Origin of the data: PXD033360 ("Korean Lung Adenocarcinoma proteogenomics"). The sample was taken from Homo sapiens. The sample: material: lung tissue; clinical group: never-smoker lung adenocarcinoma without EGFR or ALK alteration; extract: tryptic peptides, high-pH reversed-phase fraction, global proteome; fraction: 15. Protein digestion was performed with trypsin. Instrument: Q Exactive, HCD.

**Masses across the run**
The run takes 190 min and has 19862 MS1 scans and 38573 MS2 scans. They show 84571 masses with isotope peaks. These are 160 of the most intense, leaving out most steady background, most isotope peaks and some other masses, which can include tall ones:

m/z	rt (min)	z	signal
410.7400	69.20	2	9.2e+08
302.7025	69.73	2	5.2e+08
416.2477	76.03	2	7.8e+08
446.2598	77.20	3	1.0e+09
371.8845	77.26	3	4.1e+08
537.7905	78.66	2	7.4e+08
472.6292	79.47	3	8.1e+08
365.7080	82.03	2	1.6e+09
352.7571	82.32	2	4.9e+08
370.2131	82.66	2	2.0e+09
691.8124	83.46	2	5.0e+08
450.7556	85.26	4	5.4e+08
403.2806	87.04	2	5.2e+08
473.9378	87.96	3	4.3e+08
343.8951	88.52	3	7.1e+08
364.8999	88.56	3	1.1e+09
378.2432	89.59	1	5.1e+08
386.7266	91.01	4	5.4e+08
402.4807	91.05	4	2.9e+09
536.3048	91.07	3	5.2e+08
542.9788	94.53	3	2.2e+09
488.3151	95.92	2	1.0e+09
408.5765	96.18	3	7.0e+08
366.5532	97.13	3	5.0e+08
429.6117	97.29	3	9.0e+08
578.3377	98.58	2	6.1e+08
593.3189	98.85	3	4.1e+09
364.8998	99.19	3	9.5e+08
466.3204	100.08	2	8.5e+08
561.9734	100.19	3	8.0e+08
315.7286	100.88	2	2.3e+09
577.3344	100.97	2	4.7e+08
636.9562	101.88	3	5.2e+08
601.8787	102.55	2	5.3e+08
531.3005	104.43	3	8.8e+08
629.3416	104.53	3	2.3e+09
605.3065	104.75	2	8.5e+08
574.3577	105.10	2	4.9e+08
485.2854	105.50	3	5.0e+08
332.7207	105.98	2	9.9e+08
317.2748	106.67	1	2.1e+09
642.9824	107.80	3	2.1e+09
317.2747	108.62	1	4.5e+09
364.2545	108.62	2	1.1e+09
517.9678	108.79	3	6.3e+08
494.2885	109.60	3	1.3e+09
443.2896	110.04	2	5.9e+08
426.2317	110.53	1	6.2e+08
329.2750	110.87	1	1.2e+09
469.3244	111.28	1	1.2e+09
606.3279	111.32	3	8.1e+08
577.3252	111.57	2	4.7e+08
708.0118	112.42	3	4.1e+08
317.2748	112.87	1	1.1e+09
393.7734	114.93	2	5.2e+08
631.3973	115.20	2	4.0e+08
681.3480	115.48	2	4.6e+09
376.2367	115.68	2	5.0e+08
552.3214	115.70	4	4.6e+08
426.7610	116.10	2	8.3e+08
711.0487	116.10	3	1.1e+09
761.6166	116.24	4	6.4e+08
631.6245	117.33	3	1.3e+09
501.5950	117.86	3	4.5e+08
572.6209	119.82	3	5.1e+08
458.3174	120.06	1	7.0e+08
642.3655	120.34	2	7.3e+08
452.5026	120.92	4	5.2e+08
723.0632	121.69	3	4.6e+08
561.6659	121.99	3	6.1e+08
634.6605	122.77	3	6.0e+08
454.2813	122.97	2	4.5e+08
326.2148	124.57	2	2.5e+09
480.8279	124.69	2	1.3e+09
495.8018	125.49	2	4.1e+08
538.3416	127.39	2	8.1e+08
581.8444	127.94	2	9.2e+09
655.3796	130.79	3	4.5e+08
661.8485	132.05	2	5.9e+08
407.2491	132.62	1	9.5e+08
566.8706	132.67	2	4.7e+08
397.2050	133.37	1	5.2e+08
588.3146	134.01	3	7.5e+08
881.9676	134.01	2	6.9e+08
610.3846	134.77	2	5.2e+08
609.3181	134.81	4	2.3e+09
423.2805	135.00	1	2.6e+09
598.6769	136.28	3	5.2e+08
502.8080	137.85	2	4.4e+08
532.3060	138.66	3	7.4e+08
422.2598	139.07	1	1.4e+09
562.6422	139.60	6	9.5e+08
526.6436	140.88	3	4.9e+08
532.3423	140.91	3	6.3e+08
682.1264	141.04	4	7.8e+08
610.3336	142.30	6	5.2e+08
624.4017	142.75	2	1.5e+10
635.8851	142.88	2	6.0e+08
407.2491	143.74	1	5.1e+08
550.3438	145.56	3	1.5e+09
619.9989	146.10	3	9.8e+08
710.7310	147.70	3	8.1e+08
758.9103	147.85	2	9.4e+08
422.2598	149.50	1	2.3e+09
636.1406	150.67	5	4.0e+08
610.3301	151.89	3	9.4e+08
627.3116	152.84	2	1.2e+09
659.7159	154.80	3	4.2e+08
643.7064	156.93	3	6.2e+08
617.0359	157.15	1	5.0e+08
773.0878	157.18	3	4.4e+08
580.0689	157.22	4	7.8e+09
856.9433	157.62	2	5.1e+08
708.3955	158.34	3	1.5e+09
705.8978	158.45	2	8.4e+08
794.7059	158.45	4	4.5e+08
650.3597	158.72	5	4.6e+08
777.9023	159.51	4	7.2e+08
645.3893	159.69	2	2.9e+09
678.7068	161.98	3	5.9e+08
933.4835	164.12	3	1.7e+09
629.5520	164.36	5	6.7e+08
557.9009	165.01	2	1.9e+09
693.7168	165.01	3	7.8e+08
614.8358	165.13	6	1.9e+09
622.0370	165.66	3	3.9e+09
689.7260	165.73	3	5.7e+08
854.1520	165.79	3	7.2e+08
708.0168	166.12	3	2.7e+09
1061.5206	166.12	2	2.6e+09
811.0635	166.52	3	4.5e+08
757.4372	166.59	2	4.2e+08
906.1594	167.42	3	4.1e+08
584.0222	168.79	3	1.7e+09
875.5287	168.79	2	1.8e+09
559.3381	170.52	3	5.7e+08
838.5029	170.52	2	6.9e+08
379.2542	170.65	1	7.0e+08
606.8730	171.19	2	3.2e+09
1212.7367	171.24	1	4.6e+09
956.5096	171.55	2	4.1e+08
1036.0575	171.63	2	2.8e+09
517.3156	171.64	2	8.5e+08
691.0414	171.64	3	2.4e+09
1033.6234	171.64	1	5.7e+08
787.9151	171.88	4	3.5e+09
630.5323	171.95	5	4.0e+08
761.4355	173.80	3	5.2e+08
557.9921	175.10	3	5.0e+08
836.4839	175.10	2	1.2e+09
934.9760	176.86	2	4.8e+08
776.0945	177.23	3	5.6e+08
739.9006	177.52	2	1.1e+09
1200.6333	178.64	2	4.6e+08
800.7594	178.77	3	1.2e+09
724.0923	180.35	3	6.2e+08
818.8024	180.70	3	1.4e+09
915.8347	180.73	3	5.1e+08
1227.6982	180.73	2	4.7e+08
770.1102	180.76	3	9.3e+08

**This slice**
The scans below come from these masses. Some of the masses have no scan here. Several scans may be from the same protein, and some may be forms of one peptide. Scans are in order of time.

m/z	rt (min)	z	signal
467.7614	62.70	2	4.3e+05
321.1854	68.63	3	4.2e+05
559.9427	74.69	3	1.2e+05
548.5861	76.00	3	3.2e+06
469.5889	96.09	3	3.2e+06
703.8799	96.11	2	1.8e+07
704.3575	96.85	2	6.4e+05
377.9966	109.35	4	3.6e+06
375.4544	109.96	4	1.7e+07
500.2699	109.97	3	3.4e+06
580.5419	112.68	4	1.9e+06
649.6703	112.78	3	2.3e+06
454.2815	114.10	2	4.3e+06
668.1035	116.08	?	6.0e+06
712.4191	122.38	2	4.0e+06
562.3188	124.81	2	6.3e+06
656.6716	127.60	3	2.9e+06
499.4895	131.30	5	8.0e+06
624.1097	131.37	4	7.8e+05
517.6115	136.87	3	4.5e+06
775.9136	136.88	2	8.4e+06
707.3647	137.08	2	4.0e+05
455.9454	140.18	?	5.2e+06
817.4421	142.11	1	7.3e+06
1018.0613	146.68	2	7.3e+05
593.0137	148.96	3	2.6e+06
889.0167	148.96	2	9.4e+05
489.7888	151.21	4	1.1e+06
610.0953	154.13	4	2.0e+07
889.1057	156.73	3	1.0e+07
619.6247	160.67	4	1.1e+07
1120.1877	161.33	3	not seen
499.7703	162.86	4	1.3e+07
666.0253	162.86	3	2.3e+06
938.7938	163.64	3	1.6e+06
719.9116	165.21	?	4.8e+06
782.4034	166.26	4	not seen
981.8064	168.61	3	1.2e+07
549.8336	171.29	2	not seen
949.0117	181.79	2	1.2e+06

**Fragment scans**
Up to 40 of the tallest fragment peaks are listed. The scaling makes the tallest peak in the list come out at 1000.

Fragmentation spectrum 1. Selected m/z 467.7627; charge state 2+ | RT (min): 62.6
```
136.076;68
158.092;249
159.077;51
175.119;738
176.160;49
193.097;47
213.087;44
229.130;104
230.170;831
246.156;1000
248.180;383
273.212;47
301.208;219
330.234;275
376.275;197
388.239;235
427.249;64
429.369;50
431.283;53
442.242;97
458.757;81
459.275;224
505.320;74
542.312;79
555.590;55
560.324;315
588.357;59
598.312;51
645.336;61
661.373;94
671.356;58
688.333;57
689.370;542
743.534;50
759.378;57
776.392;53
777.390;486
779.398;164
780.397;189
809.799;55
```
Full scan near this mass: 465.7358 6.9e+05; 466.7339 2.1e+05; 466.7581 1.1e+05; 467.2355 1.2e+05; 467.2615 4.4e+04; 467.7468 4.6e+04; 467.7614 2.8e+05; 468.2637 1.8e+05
Matches: {"[TMT6plex]-ASATEAR": "strong"}
From: Huntingtin-interacting protein 1-related protein (HIP1R, O75146)
Annotation:
158.092	y1-NH3
159.077	internal SA
175.119	y1
229.130	y2-NH3
230.170	intact tag
246.156	y2
273.212	a1
301.208	b1
388.239	b2
431.283	a3
458.757	precursor-H2O++
459.275	b3
542.312	b4-H2O
560.324	b4
661.373	a5
671.356	b5-H2O
689.370	b5

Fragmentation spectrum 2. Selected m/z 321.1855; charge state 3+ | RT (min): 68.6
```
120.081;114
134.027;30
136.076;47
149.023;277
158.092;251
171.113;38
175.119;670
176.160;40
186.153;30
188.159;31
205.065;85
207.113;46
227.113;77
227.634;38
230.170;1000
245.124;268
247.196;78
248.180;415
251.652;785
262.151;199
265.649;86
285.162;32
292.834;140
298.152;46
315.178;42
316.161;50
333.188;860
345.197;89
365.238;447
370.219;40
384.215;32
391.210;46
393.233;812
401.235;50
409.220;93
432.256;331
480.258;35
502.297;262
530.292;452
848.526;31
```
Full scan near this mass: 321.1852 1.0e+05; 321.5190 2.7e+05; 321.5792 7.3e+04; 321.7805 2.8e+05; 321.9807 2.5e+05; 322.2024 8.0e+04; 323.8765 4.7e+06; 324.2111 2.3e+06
Matches: no reliable match

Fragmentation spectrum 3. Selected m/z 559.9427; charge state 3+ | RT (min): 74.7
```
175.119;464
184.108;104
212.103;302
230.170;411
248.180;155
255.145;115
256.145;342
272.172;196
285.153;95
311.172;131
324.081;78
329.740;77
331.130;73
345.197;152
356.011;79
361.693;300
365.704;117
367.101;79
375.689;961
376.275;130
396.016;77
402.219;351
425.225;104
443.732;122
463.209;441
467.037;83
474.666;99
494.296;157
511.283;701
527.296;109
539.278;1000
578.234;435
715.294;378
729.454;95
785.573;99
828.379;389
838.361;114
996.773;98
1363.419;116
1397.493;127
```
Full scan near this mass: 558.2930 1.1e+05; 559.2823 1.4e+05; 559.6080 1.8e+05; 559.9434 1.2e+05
Matches: {"[TMT6plex]-DGHPNVLHDC[Carbamidomethyl]QR selected as M+1": "very strong"}
From: Huntingtin-interacting protein 1-related protein (HIP1R, O75146)
Annotation:
175.119	y1
184.108	internal PN-CO
212.103	internal PN
230.170	intact tag
311.172	internal PNV
345.197	b1
375.689	b5++
402.219	b2
425.225	b6++
463.209	y3
511.283	a3
539.278	b3
578.234	y4
715.294	y5
828.379	y6

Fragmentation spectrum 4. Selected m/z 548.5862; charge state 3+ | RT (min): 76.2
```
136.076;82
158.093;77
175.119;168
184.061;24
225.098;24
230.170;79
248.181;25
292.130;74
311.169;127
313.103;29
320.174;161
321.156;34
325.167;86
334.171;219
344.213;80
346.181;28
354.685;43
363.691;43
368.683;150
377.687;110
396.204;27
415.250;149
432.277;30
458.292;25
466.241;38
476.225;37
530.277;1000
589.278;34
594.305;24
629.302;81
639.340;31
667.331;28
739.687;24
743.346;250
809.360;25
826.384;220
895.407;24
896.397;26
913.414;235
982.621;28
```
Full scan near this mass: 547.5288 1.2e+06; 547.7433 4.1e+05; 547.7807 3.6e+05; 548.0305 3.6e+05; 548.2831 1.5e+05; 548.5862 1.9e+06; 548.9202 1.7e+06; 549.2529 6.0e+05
Matches: {"[TMT6plex]-NADHSM[Oxidation]NYQYR": "very strong"}
From: Interleukin enhancer-binding factor 3 (ILF3, Q12906)
Annotation:
136.076	immonium Y
158.093	y1-NH3
175.119	y1
225.098	internal HS
230.170	intact tag
292.130	internal YQ
320.174	y2-H2O
321.156	y2-NH3
325.167	b4-H2O++
334.171	b4++
344.213	b1
368.683	b5-H2O++
377.687	b5++
415.250	b2
466.241	y3
530.277	b3
629.302	y4
639.340	a4
667.331	b4
743.346	y5
826.384	y6-CH4SO
913.414	y7-CH4SO

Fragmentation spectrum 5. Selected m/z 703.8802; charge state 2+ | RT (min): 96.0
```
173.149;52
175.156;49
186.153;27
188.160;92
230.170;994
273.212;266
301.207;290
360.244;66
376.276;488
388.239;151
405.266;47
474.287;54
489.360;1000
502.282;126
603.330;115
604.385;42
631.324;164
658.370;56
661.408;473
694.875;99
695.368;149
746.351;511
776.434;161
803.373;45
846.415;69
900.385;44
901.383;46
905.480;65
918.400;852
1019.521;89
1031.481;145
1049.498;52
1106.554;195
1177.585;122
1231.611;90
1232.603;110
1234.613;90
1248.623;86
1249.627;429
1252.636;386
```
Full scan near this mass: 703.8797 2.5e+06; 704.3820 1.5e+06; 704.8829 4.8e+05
Matches: {"[TMT6plex]-ASNEDGDIK[TMT6plex]": "very strong"}
From: SUMO-activating enzyme subunit 2 (UBA2, Q9UBT2)
Annotation:
230.170	intact tag
273.212	a1
301.207	b1
360.244	a2
376.276	y1
388.239	b2
474.287	a3
489.360	y2
502.282	b3
603.330	a4
604.385	y3
631.324	b4
661.408	y4
694.875	precursor-H2O++
695.368	precursor-NH3++
746.351	b5
776.434	y5
803.373	b6
900.385	b7-H2O
901.383	b7-H2O isotope
905.480	y6
918.400	b7
1019.521	y7
1031.481	b8
1106.554	y8

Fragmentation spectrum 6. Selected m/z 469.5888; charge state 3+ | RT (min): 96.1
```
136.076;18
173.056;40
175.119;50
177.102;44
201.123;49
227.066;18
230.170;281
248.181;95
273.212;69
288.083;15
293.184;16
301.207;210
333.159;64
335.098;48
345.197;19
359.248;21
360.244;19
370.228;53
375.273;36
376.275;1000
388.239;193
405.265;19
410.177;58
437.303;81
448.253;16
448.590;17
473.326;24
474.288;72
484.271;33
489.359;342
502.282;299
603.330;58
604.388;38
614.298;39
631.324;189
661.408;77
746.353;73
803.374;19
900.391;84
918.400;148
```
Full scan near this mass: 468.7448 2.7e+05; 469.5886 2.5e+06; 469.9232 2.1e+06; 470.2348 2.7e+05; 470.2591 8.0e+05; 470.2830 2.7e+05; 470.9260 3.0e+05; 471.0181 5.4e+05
Same neutral mass as scan 5, in a different charge state and at about the same time. Recurring here: that scan's b4, b5, b6, b7, y1, y2, y3 and y4.
Matches: {"[TMT6plex]-ASNEDGDIK[TMT6plex]": "very strong"}
From: SUMO-activating enzyme subunit 2 (UBA2, Q9UBT2)
Annotation:
173.056	internal DG
230.170	intact tag
273.212	a1
288.083	internal DGD
301.207	b1
359.248	y1-NH3
360.244	a2
370.228	b2-H2O
376.275	y1
388.239	b2
474.288	a3
484.271	b3-H2O
489.359	y2
502.282	b3
603.330	a4
604.388	y3
614.298	b4-NH3
631.324	b4
661.408	y4
746.353	b5
803.374	b6
900.391	b7-H2O
918.400	b7

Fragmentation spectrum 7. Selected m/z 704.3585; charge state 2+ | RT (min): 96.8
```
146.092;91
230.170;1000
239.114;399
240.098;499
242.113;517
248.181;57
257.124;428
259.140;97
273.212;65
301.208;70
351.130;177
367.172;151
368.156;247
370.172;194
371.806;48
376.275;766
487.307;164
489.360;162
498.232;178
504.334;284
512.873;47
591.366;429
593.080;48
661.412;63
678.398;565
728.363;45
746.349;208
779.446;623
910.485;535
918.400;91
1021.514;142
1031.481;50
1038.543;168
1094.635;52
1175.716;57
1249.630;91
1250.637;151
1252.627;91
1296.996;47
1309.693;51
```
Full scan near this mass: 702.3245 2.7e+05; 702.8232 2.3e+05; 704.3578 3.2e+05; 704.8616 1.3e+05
Matches: {"[Acetyl]-AQQQMTSSQK[TMT6plex]": "very strong"}
From: Ubiquitin-conjugating enzyme E2 R2 (UBE2R2, Q712K3)
Annotation:
230.170	intact tag
242.113	b2
257.124	internal QQ
370.172	b3
376.275	y1
487.307	y2-NH3
498.232	b4
504.334	y2
591.366	y3
678.398	y4
779.446	y5
910.485	y6
1021.514	y7-NH3
1038.543	y7

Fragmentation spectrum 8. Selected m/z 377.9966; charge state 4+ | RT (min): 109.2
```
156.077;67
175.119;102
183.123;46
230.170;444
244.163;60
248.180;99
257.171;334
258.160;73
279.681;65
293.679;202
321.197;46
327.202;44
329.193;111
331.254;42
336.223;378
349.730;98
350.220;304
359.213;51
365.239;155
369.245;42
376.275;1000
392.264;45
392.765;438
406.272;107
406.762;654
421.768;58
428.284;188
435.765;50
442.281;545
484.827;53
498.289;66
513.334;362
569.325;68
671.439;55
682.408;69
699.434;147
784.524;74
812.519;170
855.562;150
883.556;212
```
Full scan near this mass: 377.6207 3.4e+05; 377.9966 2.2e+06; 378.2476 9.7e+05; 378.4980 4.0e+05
Matches: {"[TMT6plex]-REAILAIHK[TMT6plex]": "very strong"}
From: Alpha-actinin-4 (ACTN4, O43707)
Annotation:
230.170	intact tag
257.171	y2++
258.160	b2++
293.679	b3++
350.220	b4++
376.275	y1
406.762	b5++
442.281	b6++
498.289	b2-NH3
513.334	y2
569.325	b3-NH3
671.439	a4
682.408	b4-NH3
699.434	b4
784.524	a5
812.519	b5
855.562	a6
883.556	b6

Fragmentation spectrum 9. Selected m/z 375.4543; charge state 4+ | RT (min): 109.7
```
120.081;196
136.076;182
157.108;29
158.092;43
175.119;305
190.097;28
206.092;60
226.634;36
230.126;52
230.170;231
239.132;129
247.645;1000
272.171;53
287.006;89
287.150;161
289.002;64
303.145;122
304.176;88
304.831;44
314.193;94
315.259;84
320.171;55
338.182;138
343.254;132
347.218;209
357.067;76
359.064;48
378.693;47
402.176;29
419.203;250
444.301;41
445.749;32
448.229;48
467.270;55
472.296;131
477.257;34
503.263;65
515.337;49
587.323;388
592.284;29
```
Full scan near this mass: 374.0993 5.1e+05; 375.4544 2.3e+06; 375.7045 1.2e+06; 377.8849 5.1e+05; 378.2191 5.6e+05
Matches: {"[TMT6plex]-LEDFRDYRR": "very strong"}
From: Alpha-actinin-4 (ACTN4, O43707) (or a close relative)
Annotation:
120.081	immonium F
136.076	immonium Y
157.108	y1-H2O
158.092	y1-NH3
175.119	y1
230.170	intact tag
239.132	y3-NH3++
247.645	y3++
304.176	internal FR
304.831	y6+++
314.193	y2-NH3
315.259	a1
320.171	internal YR
343.254	b1
419.203	internal DFR
444.301	a2
445.749	b5++
448.229	y6-NH3++
472.296	b2
477.257	y3-NH3
503.263	b6++
587.323	b3
592.284	y4-NH3

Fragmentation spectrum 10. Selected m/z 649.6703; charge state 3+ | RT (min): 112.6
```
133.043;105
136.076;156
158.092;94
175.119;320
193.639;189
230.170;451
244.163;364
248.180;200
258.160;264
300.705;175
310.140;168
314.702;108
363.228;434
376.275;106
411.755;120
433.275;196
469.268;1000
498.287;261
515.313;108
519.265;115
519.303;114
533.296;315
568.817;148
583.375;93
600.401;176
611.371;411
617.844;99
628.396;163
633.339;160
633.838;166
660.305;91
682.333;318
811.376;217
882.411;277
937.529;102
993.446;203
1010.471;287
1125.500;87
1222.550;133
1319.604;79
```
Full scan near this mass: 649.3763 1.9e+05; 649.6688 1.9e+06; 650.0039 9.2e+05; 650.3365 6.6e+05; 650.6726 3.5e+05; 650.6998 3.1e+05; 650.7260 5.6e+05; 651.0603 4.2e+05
Matches: {"[TMT6plex]-RELPPDQAEYC[Carbamidomethyl]IAR": "very strong"}
From: Alpha-actinin-4 (ACTN4, O43707) (or a close relative)
Annotation:
133.043	immonium C(cam)
136.076	immonium Y
158.092	y1-NH3
175.119	y1
193.639	b1++
230.170	intact tag
258.160	b2++
310.140	internal PPD
314.702	b3++
363.228	b4++
411.755	b5++
469.268	b6++
498.287	b2-NH3
515.313	b2
519.265	y4
533.296	b7++
568.817	b8++
600.401	a3
611.371	b3-NH3
628.396	b3
633.339	b9++
633.838	b9++ isotope
660.305	y11++
682.333	y5
811.376	y6
882.411	y7
937.529	b6
993.446	y8-NH3
1010.471	y8
1125.500	y9
1222.550	y10
1319.604	y11

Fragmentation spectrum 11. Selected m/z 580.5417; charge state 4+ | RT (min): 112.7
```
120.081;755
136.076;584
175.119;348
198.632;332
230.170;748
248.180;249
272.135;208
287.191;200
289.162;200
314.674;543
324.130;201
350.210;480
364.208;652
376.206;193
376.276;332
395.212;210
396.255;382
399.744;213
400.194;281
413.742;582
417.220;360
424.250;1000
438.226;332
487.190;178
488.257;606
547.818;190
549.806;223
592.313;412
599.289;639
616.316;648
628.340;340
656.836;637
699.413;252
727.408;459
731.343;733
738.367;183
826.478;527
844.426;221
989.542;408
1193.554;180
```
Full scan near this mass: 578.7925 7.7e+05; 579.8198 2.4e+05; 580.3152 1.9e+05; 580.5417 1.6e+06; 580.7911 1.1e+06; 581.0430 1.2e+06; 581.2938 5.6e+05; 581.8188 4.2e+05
Matches: {"[TMT6plex]-GHFGVVYHGEYIDQAQNR": "very strong"}
From: Macrophage-stimulating protein receptor (MST1R, Q04912)
Annotation:
120.081	immonium F
136.076	immonium Y
175.119	y1
230.170	intact tag
272.135	y2-NH3
287.191	b1
289.162	y2
314.674	b4++
324.130	internal HGE
364.208	b5++
376.206	b8+++
395.212	b9+++
396.255	a2
400.194	y3-NH3
413.742	b6++
417.220	y3
424.250	b2
438.226	b10+++
487.190	internal YHGE
488.257	y4
592.313	b9++
599.289	y5-NH3
616.316	y5
628.340	b4
656.836	b10++
699.413	a5
727.408	b5
731.343	y6
738.367	b11++
826.478	b6
844.426	y7
989.542	b7
1193.554	y10

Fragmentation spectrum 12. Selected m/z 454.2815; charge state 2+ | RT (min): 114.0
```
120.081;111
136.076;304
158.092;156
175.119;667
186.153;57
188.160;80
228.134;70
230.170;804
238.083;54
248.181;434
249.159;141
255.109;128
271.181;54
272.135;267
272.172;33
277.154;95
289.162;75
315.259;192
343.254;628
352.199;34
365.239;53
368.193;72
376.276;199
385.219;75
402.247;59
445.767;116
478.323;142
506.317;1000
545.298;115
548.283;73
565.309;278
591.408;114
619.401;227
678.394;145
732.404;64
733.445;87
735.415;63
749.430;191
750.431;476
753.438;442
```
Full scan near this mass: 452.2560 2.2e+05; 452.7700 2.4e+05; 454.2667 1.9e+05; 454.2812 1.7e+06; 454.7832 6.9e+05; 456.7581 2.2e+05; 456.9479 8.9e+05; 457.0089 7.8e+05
Matches: unassigned

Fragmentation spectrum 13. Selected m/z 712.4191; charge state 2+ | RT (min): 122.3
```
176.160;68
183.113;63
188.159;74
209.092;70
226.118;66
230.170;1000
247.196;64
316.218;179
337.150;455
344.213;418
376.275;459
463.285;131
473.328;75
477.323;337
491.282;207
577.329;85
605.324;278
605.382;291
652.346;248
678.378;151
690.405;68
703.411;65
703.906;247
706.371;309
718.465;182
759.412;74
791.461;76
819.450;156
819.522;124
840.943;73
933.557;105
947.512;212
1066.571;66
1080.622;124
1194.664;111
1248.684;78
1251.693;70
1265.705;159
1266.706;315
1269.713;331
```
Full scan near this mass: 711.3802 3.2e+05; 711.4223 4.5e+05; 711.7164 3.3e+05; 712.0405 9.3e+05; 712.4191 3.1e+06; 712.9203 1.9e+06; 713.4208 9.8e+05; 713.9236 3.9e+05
Matches: {"[TMT6plex]-NFNTLQTK[TMT6plex]": "very strong"}
From: Alpha-actinin-4 (ACTN4, O43707) (or a close relative)
Annotation:
230.170	intact tag
316.218	a1
344.213	b1
376.275	y1
463.285	a2
477.323	y2
491.282	b2
577.329	a3
605.324	b3
605.382	y3
678.378	a4
703.411	precursor-H2O++
703.906	precursor-NH3++
706.371	b4
718.465	y4
791.461	a5
819.450	b5
933.557	y6
947.512	b6
1080.622	y7

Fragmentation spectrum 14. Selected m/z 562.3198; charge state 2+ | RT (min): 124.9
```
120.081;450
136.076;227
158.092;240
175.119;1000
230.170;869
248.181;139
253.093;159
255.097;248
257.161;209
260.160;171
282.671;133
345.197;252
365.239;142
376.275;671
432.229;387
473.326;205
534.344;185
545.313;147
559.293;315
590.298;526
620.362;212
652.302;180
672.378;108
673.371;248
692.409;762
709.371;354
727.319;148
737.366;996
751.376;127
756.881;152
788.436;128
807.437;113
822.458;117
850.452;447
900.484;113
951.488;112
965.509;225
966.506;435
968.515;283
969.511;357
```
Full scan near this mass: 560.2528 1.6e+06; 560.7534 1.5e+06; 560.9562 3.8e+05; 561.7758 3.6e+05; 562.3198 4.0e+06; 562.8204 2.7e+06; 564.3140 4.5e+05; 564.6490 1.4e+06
Matches: {"[TMT6plex]-SDGTFLVR": "very strong"}
From: Proto-oncogene vav (VAV1, P15498)
Annotation:
120.081	immonium F
158.092	y1-NH3
175.119	y1
230.170	intact tag
257.161	y2-NH3
432.229	b2
534.344	y4
590.298	b4
692.409	y6
709.371	a5
737.366	b5
807.437	y7
822.458	a6
850.452	b6

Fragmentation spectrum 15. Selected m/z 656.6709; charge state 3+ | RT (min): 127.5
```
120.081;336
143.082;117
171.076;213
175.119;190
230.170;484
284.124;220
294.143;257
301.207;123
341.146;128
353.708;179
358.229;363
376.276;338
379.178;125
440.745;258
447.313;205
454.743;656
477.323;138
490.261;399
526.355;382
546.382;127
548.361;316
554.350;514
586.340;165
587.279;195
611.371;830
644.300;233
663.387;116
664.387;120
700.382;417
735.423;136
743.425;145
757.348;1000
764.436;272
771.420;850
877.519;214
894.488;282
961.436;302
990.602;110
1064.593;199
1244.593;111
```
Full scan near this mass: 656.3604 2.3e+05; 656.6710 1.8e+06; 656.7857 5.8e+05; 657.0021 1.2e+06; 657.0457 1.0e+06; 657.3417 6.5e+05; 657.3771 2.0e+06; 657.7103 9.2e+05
Matches: {"[TMT6plex]-AGPVGP[Oxidation]P[Oxidation]GLGFP[Oxidation]GP[Oxidation]P[Oxidation]GER": "moderate"}
From: Collagen alpha-4(IV) chain (COL4A4, P53420), if the peptide is right
Annotation:
120.081	immonium F
143.082	internal GP[Oxidation]-CO
171.076	internal GP[Oxidation]
175.119	y1
230.170	intact tag
284.124	internal GP[Oxidation]P[Oxidation]
294.143	y5++
301.207	b1
341.146	internal GP[Oxidation]P[Oxidation]G
358.229	b2
379.178	y7++
526.355	a4
554.350	b4
587.279	y5
611.371	b5
644.300	y6
757.348	y7
894.488	b8
961.436	y9
1064.593	b10
1244.593	y12

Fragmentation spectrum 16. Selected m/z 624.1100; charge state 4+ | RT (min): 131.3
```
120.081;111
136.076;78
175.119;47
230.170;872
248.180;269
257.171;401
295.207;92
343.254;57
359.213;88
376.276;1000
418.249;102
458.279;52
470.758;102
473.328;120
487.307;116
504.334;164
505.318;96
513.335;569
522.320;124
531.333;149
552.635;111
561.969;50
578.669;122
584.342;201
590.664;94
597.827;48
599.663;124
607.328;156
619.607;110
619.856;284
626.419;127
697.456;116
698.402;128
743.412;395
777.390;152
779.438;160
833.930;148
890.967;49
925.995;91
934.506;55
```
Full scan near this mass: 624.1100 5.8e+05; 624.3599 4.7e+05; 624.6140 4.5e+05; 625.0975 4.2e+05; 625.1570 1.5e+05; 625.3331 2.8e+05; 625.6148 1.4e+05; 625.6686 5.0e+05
Against scan 8, the neutral mass is about 984.45 Da heavier. The peaks in common include that scan's y1, y2 and y2++. Shifted by that mass, divided by the ion's charge: scan 8's b6++ to 934.506 (b15++ here).
Matches: {"[TMT6plex]-STLPDADREREAILAIHK[TMT6plex]": "very strong"}
From: Alpha-actinin-4 (ACTN4, O43707)
Annotation:
230.170	intact tag
257.171	y2++
376.276	y1
418.249	b2
513.335	y2
522.320	y11+++
531.333	b3
561.969	b13+++
584.342	y13+++
599.663	b14+++
619.607	precursor-H2O++++
619.856	precursor-NH3++++
626.419	y3
697.456	y4
743.412	b5
777.390	b12-NH3++
833.930	b13-NH3++
925.995	b15-NH3++
934.506	b15++

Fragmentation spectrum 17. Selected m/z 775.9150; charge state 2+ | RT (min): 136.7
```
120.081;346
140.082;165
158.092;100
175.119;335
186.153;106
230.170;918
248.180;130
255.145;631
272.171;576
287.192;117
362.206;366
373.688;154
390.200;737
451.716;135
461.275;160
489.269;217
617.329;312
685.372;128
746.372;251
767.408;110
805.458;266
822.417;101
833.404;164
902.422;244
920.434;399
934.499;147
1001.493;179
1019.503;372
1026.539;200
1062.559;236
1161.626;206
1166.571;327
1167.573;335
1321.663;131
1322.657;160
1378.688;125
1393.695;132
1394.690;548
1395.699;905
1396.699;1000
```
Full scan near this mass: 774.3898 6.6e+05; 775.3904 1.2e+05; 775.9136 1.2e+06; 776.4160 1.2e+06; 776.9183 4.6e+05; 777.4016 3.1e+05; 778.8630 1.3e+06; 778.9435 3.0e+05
Matches: {"[TMT6plex]-C[Carbamidomethyl]VQESSVFIPR": "very strong"}
From: C-X-C motif chemokine 13 (CXCL13, O43927)
Annotation:
120.081	immonium F
158.092	y1-NH3
175.119	y1
230.170	intact tag
255.145	y2-NH3
272.171	y2
362.206	a1
390.200	b1
461.275	a2
489.269	b2
617.329	b3
746.372	b4
767.408	precursor-NH3++
805.458	y7
833.404	b5
902.422	b6-H2O
920.434	b6
934.499	y8
1001.493	b7-H2O
1019.503	b7
1062.559	y9
1161.626	y10
1166.571	b8
1167.573	b8 isotope

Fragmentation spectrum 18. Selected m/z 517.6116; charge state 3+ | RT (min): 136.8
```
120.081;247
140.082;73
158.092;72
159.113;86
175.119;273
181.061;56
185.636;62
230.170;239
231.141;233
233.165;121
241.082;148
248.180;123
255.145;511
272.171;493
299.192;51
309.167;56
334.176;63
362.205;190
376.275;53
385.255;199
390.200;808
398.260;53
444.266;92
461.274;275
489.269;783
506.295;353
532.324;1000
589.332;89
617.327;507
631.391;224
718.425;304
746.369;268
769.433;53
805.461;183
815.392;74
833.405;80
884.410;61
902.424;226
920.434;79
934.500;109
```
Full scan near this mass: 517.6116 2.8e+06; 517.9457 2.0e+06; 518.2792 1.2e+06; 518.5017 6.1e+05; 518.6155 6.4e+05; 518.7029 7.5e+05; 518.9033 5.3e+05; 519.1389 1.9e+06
Same neutral mass as scan 17, at another charge and at about the same time. Shared peaks include that scan's b3, b4, b5, b6, y1, y2, y7 and y8.
Matches: {"[TMT6plex]-C[Carbamidomethyl]VQESSVFIPR": "very strong"}
From: C-X-C motif chemokine 13 (CXCL13, O43927)
Annotation:
120.081	immonium F
158.092	y1-NH3
175.119	y1
230.170	intact tag
255.145	y2-NH3
272.171	y2
334.176	internal SVF
362.205	a1
385.255	y3
390.200	b1
461.274	a2
489.269	b2
532.324	y4
589.332	a3
617.327	b3
631.391	y5
718.425	y6
746.369	b4
805.461	y7
815.392	b5-H2O
833.405	b5
902.424	b6-H2O
920.434	b6
934.500	y8

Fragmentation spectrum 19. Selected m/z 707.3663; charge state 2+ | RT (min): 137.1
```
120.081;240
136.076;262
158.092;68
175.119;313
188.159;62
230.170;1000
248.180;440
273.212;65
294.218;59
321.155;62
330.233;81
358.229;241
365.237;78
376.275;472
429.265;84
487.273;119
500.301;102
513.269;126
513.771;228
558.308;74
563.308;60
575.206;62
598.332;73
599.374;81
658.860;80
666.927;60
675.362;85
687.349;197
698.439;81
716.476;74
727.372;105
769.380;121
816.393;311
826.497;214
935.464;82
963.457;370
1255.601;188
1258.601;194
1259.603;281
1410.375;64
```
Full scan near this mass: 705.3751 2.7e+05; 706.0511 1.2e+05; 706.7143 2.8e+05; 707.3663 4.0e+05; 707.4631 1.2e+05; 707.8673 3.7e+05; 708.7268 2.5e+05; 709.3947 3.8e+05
Matches: {"[TMT6plex]-QEAEEFLYR": "very strong"}
From: Proteasome activator complex subunit 2 (PSME2, Q9UL46)
Annotation:
120.081	immonium F
136.076	immonium Y
158.092	y1-NH3
175.119	y1
230.170	intact tag
321.155	y2-NH3
330.233	a1
358.229	b1
487.273	b2
558.308	b3
598.332	y4
687.349	b4
727.372	y5
816.393	b5
935.464	a6
963.457	b6

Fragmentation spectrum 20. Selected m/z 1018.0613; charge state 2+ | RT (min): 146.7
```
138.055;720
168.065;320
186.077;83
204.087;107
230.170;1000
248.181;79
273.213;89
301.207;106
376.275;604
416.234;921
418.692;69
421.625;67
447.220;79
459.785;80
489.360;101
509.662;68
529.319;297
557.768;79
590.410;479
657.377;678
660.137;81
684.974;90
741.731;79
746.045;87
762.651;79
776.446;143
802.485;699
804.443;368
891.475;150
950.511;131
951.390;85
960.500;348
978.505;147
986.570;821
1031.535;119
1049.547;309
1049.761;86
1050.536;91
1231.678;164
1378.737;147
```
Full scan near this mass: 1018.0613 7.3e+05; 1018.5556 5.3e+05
Matches: {"[TMT6plex]-ADLQFSSAP[Oxidation]APDTLK[TMT6plex]": "moderate"}
From: Collagen alpha-4(IV) chain (COL4A4, P53420), if the peptide is right
Annotation:
230.170	intact tag
273.213	a1
301.207	b1
376.275	y1
416.234	b2
489.360	y2
529.319	b3
590.410	y3
657.377	b4
776.446	a5
802.485	y5
804.443	b5
891.475	b6
950.511	a7
960.500	b7-H2O
978.505	b7
986.570	y7
1031.535	b8-H2O
1049.547	b8
1231.678	y10
1378.737	y11

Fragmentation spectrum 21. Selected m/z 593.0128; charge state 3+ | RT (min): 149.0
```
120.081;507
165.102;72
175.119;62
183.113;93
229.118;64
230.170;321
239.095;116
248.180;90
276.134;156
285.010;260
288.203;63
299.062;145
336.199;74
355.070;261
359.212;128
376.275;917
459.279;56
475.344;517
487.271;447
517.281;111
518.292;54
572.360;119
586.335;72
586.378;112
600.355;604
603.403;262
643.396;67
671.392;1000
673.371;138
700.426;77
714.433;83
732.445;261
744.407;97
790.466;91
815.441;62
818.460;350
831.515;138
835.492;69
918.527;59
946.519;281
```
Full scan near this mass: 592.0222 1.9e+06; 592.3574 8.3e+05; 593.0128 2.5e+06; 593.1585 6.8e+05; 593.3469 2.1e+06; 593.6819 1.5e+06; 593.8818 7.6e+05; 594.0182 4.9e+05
Matches: {"[TMT6plex]-EQLAFQVEQVK[TMT6plex]": "very strong"}
From: Huntingtin-interacting protein 1-related protein (HIP1R, O75146)
Annotation:
120.081	immonium F
229.118	internal VE
230.170	intact tag
276.134	internal FQ
359.212	b1
376.275	y1
459.279	a2
475.344	y2
487.271	b2
572.360	a3
586.378	y3-NH3
600.355	b3
603.403	y3
643.396	a4
671.392	b4
714.433	y4-H2O
732.445	y4
790.466	a5
818.460	b5
831.515	y5
918.527	a6
946.519	b6

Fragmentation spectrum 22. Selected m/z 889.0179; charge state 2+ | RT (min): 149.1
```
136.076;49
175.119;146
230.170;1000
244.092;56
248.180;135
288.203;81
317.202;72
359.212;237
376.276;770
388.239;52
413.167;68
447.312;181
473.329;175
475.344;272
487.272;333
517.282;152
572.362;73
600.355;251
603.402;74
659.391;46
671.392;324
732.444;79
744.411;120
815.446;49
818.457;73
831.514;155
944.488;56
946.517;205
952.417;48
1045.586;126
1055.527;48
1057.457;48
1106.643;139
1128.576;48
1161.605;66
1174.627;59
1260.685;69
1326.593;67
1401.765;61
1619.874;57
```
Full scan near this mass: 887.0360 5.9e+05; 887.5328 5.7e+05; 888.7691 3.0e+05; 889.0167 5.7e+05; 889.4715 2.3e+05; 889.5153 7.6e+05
The same neutral mass as scan 21, at another charge and at about the same time. Recurring here: scan 21's b4, b5, b6, y1, y2, y3, y4 and y5.
Matches: {"[TMT6plex]-EQLAFQVEQVK[TMT6plex]": "very strong"}
From: Huntingtin-interacting protein 1-related protein (HIP1R, O75146)
Annotation:
230.170	intact tag
359.212	b1
376.276	y1
475.344	y2
487.272	b2
572.362	a3
600.355	b3
603.402	y3
671.392	b4
732.444	y4
818.457	b5
831.514	y5
946.517	b6
1045.586	b7
1106.643	y7
1174.627	b8
1401.765	b10

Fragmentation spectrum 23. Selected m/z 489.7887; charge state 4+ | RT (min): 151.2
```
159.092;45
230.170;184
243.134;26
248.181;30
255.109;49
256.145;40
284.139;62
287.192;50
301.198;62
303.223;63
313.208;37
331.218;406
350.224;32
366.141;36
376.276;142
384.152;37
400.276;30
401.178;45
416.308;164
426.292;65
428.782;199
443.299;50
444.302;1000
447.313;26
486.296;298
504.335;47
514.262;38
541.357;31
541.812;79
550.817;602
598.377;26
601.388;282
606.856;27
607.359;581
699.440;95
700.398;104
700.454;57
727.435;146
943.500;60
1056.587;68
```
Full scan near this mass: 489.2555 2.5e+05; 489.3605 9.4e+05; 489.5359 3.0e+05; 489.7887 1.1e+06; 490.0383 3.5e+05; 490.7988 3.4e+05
Matches: {"[TMT6plex]-TIP[Oxidation]WLEDRVPQK[TMT6plex]": "very weak", "[TMT6plex]-TIPW[Oxidation]LEDRVPQK[TMT6plex]": "very weak"}
The peaks do not settle the modification site.
From: Alpha-actinin-4 (ACTN4, O43707), if the peptide is right
Annotation (best match):
159.092	immonium W
230.170	intact tag
243.134	internal LE
301.198	y3++
303.223	a1
331.218	b1
376.276	y1
401.178	internal EDR
416.308	a2
426.292	b2-H2O
428.782	y5++
444.302	b2
486.296	y6++
504.335	y2
514.262	internal LEDR
541.812	y7-H2O++
550.817	y7++
601.388	y3
607.359	y8++
700.398	y9++
700.454	y4

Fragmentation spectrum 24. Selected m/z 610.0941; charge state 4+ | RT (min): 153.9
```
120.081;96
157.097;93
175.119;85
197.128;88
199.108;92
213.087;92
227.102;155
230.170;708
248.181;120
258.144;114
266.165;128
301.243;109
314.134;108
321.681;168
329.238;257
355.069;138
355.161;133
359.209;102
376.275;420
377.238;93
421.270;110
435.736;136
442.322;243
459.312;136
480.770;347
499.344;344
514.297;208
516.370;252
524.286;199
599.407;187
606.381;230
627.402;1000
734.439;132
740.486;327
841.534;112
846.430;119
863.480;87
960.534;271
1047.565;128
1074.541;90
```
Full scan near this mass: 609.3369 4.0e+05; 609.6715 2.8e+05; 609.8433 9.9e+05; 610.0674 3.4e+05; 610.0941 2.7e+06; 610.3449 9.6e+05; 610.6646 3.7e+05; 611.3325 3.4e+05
Matches: {"[TMT6plex]-VLGQLTETGVVSPEQFM[Oxidation]K[TMT6plex]": "strong"}
From: Glucosamine 6-phosphate N-acetyltransferase (GNPNAT1, Q96EK6)
Annotation:
120.081	immonium F
230.170	intact tag
258.144	internal TGV
301.243	a1
314.134	internal SPE
329.238	b1
355.161	internal PEQ
376.275	y1
442.322	b2
459.312	y2-CH4SO
499.344	b3
599.407	a4
606.381	y3-CH4SO
627.402	b4
734.439	y4-CH4SO
740.486	b5
841.534	b6
863.480	y5-CH4SO
960.534	y6-CH4SO
1047.565	y7-CH4SO

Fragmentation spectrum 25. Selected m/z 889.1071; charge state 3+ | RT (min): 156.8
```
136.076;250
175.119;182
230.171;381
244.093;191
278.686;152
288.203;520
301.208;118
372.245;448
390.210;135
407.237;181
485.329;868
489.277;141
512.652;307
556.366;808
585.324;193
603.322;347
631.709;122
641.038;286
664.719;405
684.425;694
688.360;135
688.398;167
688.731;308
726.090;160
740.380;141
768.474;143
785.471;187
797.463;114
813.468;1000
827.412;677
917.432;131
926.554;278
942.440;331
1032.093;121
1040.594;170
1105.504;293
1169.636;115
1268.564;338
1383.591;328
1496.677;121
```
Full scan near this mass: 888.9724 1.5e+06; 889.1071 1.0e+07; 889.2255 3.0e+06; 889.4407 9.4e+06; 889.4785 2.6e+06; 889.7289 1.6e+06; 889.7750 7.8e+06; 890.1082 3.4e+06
Matches: {"[TMT6plex]-AAIAQELNELDYYDSHNVNTR": "very strong"}
From: Alpha-actinin-4 (ACTN4, O43707)
Annotation:
136.076	immonium Y
175.119	y1
230.171	intact tag
244.093	internal NE
301.208	b1
372.245	b2
390.210	y3
485.329	b3
489.277	y4
556.366	b4
603.322	y5
684.425	b5
740.380	y6
785.471	a6
813.468	b6
827.412	y7
926.554	b7
942.440	y8
1040.594	b8
1105.504	y9
1169.636	b9
1268.564	y10
1383.591	y11
1496.677	y12

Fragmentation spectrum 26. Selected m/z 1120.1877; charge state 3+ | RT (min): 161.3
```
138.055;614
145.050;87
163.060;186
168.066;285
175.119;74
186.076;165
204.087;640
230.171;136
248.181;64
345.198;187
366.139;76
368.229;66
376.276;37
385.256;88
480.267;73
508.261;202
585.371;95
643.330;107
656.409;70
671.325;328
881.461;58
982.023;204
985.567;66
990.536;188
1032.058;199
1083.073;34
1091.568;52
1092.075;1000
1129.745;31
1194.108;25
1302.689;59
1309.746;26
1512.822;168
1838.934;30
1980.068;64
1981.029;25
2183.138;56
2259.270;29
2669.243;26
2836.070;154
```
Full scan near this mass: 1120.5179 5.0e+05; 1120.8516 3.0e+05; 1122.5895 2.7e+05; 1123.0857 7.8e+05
Matches: {"[TMT6plex]-DYYPIN[Glycan:HexNAc2Hex6]ESLASLPLR": "strong"}
From: Putative lipid scramblase CLPTM1 (CLPTM1, O96005)
Annotation:
138.055	ox HexNAc fragment
168.066	ox HexNAc-2H2O
175.119	y1
186.076	ox HexNAc-H2O
204.087	ox HexNAc
230.171	intact tag
345.198	b1
366.139	ox HexHexNAc
368.229	y3-NH3
385.256	y3
480.267	a2
508.261	b2
585.371	y5
643.330	a3
656.409	y6
671.325	b3
881.461	b5
985.567	y9
990.536	Y0++
1092.075	Y1++
1309.746	y12
1980.068	Y0
2183.138	Y1

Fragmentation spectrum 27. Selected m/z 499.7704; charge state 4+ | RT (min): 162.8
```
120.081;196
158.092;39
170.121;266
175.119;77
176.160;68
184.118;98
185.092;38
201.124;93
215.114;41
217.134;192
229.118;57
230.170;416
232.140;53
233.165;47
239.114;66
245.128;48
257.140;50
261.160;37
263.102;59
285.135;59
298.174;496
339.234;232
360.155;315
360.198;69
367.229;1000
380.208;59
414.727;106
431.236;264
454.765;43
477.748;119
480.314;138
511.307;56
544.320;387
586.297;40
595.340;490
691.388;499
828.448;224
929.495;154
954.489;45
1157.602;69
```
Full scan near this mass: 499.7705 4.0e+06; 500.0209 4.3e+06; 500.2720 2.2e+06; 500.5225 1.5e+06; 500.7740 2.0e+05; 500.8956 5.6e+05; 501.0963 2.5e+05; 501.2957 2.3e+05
Matches: {"[TMT6plex]-HIDPFDLTHFLAQGR": "very strong"}
From: Macrophage-stimulating protein receptor (MST1R, Q04912)
Annotation:
120.081	immonium F
158.092	y1-NH3
175.119	y1
184.118	b1++
201.124	internal ID-CO
215.114	y2-NH3
217.134	internal PF-CO
229.118	internal ID
230.170	intact tag
232.140	y2
233.165	internal FL-CO
239.114	internal TH
245.128	internal PF
257.140	internal HF-CO
261.160	internal FL
263.102	internal FD
285.135	internal HF
298.174	b3++
339.234	a1
360.155	internal DPF
360.198	y3
367.229	b1
414.727	y7++
431.236	y4
477.748	b6++
480.314	b2
544.320	y5
595.340	b3
691.388	y6
828.448	y7
929.495	y8
954.489	b6
1157.602	y10

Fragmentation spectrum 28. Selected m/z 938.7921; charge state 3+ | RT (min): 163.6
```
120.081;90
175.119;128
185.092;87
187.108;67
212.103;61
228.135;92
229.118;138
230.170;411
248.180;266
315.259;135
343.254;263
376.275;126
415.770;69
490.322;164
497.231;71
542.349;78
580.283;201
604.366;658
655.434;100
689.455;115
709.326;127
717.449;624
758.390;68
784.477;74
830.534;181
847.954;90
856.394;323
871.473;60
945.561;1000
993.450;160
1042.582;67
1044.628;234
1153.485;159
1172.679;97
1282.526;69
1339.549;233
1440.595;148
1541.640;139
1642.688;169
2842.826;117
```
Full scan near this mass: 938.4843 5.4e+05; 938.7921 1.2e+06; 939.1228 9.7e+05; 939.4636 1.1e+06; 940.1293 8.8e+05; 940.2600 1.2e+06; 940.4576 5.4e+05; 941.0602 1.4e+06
Matches: {"[TMT6plex]-LFNILDVQTTTGEC[Carbamidomethyl]HFENYQR": "very strong"}
From: Integrin alpha-4 (ITGA4, P13612)
Annotation:
120.081	immonium F
175.119	y1
228.135	internal NI
229.118	internal LD
230.170	intact tag
315.259	a1
343.254	b1
490.322	b2
497.231	y7++
580.283	y4
604.366	b3
689.455	a4
709.326	y5
717.449	b4
830.534	b5
856.394	y6
945.561	b6
993.450	y7
1044.628	b7
1153.485	y8
1172.679	b8
1282.526	y9
1339.549	y10
1440.595	y11
1541.640	y12
1642.688	y13

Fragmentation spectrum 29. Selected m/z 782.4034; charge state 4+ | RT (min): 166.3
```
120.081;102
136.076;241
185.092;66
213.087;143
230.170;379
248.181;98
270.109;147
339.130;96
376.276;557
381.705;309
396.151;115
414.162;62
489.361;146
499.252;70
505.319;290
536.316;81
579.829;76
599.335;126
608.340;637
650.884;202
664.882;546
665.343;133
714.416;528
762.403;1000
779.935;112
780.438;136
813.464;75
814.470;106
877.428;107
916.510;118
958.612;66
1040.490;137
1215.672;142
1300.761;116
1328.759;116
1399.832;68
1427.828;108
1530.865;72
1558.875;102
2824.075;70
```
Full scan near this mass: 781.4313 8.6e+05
Matches: {"[TMT6plex]-RVLEC[Carbamidomethyl]LASGIVMPDGSGIYDPC[Carbamidomethyl]EK[TMT6plex] selected as M+2": "very strong"}
From: Interleukin enhancer-binding factor 3 (ILF3, Q12906)
Annotation:
136.076	immonium Y
185.092	internal PD-CO
213.087	internal PD
230.170	intact tag
270.109	internal PDG
376.276	y1
381.705	y4++
414.162	internal PDGSG
505.319	y2
536.316	b7++
579.829	b8++
599.335	b9-H2O++
608.340	b9++
664.882	b10++
665.343	y3
714.416	b11++
762.403	y4
779.935	b12++
780.438	b12++ isotope
877.428	y5
1040.490	y6
1215.672	b9
1300.761	a10
1328.759	b10
1399.832	a11
1427.828	b11
1530.865	a12
1558.875	b12

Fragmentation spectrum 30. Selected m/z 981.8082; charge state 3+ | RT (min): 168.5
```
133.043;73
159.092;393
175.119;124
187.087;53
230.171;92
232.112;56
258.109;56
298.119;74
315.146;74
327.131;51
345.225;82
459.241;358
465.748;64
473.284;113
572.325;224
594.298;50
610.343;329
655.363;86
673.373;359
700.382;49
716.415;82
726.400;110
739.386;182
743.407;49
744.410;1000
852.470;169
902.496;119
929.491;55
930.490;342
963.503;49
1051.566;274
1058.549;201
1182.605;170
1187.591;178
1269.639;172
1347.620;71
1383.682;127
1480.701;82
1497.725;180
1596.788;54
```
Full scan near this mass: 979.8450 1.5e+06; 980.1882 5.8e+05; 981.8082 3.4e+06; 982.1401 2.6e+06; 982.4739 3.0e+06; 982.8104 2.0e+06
Matches: {"[TMT6plex]-NDITAWQEC[Carbamidomethyl]VNNSMAQLEHQAVR": "very strong"}
From: Pre-mRNA-splicing factor SPF27 (BCAS2, O75934)
Annotation:
133.043	immonium C(cam)
159.092	immonium W
175.119	y1
230.171	intact tag
258.109	internal QE
315.146	internal WQ
345.225	y3
459.241	b2
473.284	y4
572.325	b3
610.343	y5
655.363	b4-H2O
673.373	b4
716.415	a5
726.400	b5-H2O
739.386	y6
744.410	b5
852.470	y7
902.496	a6
930.490	b6
963.503	y8-NH3
1051.566	y9
1058.549	b7
1182.605	y10
1187.591	b8
1269.639	y11
1347.620	b9
1383.682	y12
1480.701	y13-NH3
1497.725	y13
1596.788	y14

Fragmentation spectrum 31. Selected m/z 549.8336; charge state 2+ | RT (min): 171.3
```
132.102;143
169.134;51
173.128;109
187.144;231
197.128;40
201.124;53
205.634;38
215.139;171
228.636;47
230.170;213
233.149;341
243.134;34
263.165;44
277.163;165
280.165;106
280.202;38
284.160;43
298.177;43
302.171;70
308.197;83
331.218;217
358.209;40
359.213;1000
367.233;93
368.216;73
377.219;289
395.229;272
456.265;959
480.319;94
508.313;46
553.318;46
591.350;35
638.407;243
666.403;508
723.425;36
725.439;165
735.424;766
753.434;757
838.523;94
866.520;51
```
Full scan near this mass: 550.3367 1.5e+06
Matches: {"[TMT6plex]-EPPLSLTI": "very strong"}
From: Interleukin enhancer-binding factor 3 (ILF3, Q12906)
Annotation:
132.102	y1
173.128	internal LS-CO
201.124	internal LS
215.139	y2-H2O
230.170	intact tag
233.149	y2
280.165	internal PLS-H2O
284.160	internal SLT-H2O
298.177	internal PLS
302.171	internal SLT
308.197	internal PPL
331.218	a1
359.213	b1
395.229	internal PPLS
456.265	b2
508.313	internal PPLSL
553.318	b3
638.407	a4
666.403	b4
725.439	a5
735.424	b5-H2O
753.434	b5
838.523	a6
866.520	b6

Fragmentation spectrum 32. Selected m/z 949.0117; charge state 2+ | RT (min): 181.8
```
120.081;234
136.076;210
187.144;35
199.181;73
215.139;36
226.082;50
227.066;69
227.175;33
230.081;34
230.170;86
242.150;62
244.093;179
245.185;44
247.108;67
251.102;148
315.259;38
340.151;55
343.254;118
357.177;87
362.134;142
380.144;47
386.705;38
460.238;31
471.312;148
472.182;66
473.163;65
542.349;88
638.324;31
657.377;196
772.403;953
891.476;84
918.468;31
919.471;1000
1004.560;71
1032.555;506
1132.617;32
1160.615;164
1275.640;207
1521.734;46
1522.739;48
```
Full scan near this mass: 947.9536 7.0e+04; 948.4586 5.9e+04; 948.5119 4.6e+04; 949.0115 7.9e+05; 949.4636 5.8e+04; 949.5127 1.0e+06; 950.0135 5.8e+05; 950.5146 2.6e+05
Matches: {"[TMT6plex]-LQADDFLQDYTLLI": "very strong"}
From: SUMO-activating enzyme subunit 2 (UBA2, Q9UBT2)
Annotation:
120.081	immonium F
136.076	immonium Y
187.144	internal TL-CO
215.139	internal TL
227.175	y2-H2O
230.170	intact tag
242.150	internal LQ
244.093	internal QD
245.185	y2
315.259	a1
343.254	b1
357.177	internal LQD
362.134	internal DYT-H2O
380.144	internal DYT
471.312	b2
542.349	b3
657.377	b4
772.403	b5
891.476	a6
919.471	b6
1004.560	a7
1032.555	b7
1132.617	a8
1160.615	b8
1275.640	b9
1521.734	b11-H2O
1522.739	b11-H2O isotope

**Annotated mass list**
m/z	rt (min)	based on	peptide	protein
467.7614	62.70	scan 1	[TMT6plex]-ASATEAR	HIP1R
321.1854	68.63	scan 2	unknown	-
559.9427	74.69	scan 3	[TMT6plex]-DGHPNVLHDC[Carbamidomethyl]QR selected as M+1	HIP1R
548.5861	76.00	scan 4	[TMT6plex]-NADHSM[Oxidation]NYQYR	ILF3
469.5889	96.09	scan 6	[TMT6plex]-ASNEDGDIK[TMT6plex]	UBA2
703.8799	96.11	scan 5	[TMT6plex]-ASNEDGDIK[TMT6plex]	UBA2
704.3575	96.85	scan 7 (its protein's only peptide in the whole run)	[Acetyl]-AQQQMTSSQK[TMT6plex]	UBE2R2 (rests on one peptide)
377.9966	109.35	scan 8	[TMT6plex]-REAILAIHK[TMT6plex]	ACTN4
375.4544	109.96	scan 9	[TMT6plex]-LEDFRDYRR	ACTN4 (or a close relative)
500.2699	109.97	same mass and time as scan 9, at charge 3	[TMT6plex]-LEDFRDYRR	ACTN4 (or a close relative)
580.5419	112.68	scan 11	[TMT6plex]-GHFGVVYHGEYIDQAQNR	MST1R
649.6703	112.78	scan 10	[TMT6plex]-RELPPDQAEYC[Carbamidomethyl]IAR	ACTN4 (or a close relative)
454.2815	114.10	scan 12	unknown	-
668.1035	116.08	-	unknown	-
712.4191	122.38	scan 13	[TMT6plex]-NFNTLQTK[TMT6plex]	ACTN4 (or a close relative)
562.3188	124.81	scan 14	[TMT6plex]-SDGTFLVR	VAV1
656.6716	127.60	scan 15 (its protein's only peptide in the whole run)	[TMT6plex]-AGPVGP[Oxidation]P[Oxidation]GLGFP[Oxidation]GP[Oxidation]P[Oxidation]GER (uncertain)	COL4A4, if the peptide is right (rests on one peptide)
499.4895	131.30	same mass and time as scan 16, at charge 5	[TMT6plex]-STLPDADREREAILAIHK[TMT6plex]	ACTN4
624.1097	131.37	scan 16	[TMT6plex]-STLPDADREREAILAIHK[TMT6plex]	ACTN4
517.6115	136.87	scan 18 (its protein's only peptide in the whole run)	[TMT6plex]-C[Carbamidomethyl]VQESSVFIPR	CXCL13 (rests on one peptide)
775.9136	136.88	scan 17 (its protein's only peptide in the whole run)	[TMT6plex]-C[Carbamidomethyl]VQESSVFIPR	CXCL13 (rests on one peptide)
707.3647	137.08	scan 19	[TMT6plex]-QEAEEFLYR	PSME2
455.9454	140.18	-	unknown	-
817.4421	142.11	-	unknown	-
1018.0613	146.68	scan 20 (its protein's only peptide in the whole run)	[TMT6plex]-ADLQFSSAP[Oxidation]APDTLK[TMT6plex] (uncertain)	COL4A4, if the peptide is right (rests on one peptide)
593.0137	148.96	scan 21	[TMT6plex]-EQLAFQVEQVK[TMT6plex]	HIP1R
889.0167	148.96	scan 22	[TMT6plex]-EQLAFQVEQVK[TMT6plex]	HIP1R
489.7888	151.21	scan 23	[TMT6plex]-TIP[Oxidation]WLEDRVPQK[TMT6plex] (only a guess)	ACTN4, if the peptide is right
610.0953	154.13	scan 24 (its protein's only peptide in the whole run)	[TMT6plex]-VLGQLTETGVVSPEQFM[Oxidation]K[TMT6plex]	GNPNAT1 (rests on one peptide)
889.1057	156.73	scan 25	[TMT6plex]-AAIAQELNELDYYDSHNVNTR	ACTN4
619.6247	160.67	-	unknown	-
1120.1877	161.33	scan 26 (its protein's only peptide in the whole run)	[TMT6plex]-DYYPIN[Glycan:HexNAc2Hex6]ESLASLPLR	CLPTM1 (rests on one peptide)
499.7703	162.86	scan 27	[TMT6plex]-HIDPFDLTHFLAQGR	MST1R
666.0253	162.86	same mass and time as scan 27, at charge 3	[TMT6plex]-HIDPFDLTHFLAQGR	MST1R
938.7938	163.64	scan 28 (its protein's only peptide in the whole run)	[TMT6plex]-LFNILDVQTTTGEC[Carbamidomethyl]HFENYQR	ITGA4 (rests on one peptide)
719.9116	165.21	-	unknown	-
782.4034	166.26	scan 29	[TMT6plex]-RVLEC[Carbamidomethyl]LASGIVMPDGSGIYDPC[Carbamidomethyl]EK[TMT6plex] selected as M+2	ILF3
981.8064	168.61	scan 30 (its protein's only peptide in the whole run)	[TMT6plex]-NDITAWQEC[Carbamidomethyl]VNNSMAQLEHQAVR	BCAS2 (rests on one peptide)
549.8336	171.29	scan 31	[TMT6plex]-EPPLSLTI	ILF3
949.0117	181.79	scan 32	[TMT6plex]-LQADDFLQDYTLLI	UBA2

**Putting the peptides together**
- Scans 1, 3, 21 and 22: 3 peptides of Huntingtin-interacting protein 1-related protein (HIP1R, O75146). These scans cover residues 96-107, 440-446 and 490-500 of its 1068 residues.
- Scans 4, 29 and 31: 3 peptides of Interleukin enhancer-binding factor 3 (ILF3, Q12906). These scans cover residues 162-169, 274-297 and 884-894 of its 894 residues.
- Scans 5, 6 and 32: 2 peptides of SUMO-activating enzyme subunit 2 (UBA2, Q9UBT2). These scans cover residues 228-236 and 517-530 of its 640 residues.
- Scans 8, 9, 10, 13, 16 and 25: 6 peptides of Alpha-actinin-4 (ACTN4, O43707). These scans cover residues 332-340, 356-363, 474-494, 575-592 and 869-882 of its 911 residues. 3 of the peptides could also come from a close relative. Scan 23 may belong here too.
- Scans 11 and 27: 2 peptides of Macrophage-stimulating protein receptor (MST1R, Q04912). These scans cover residues 1091-1108 and 1290-1304 of its 1400 residues.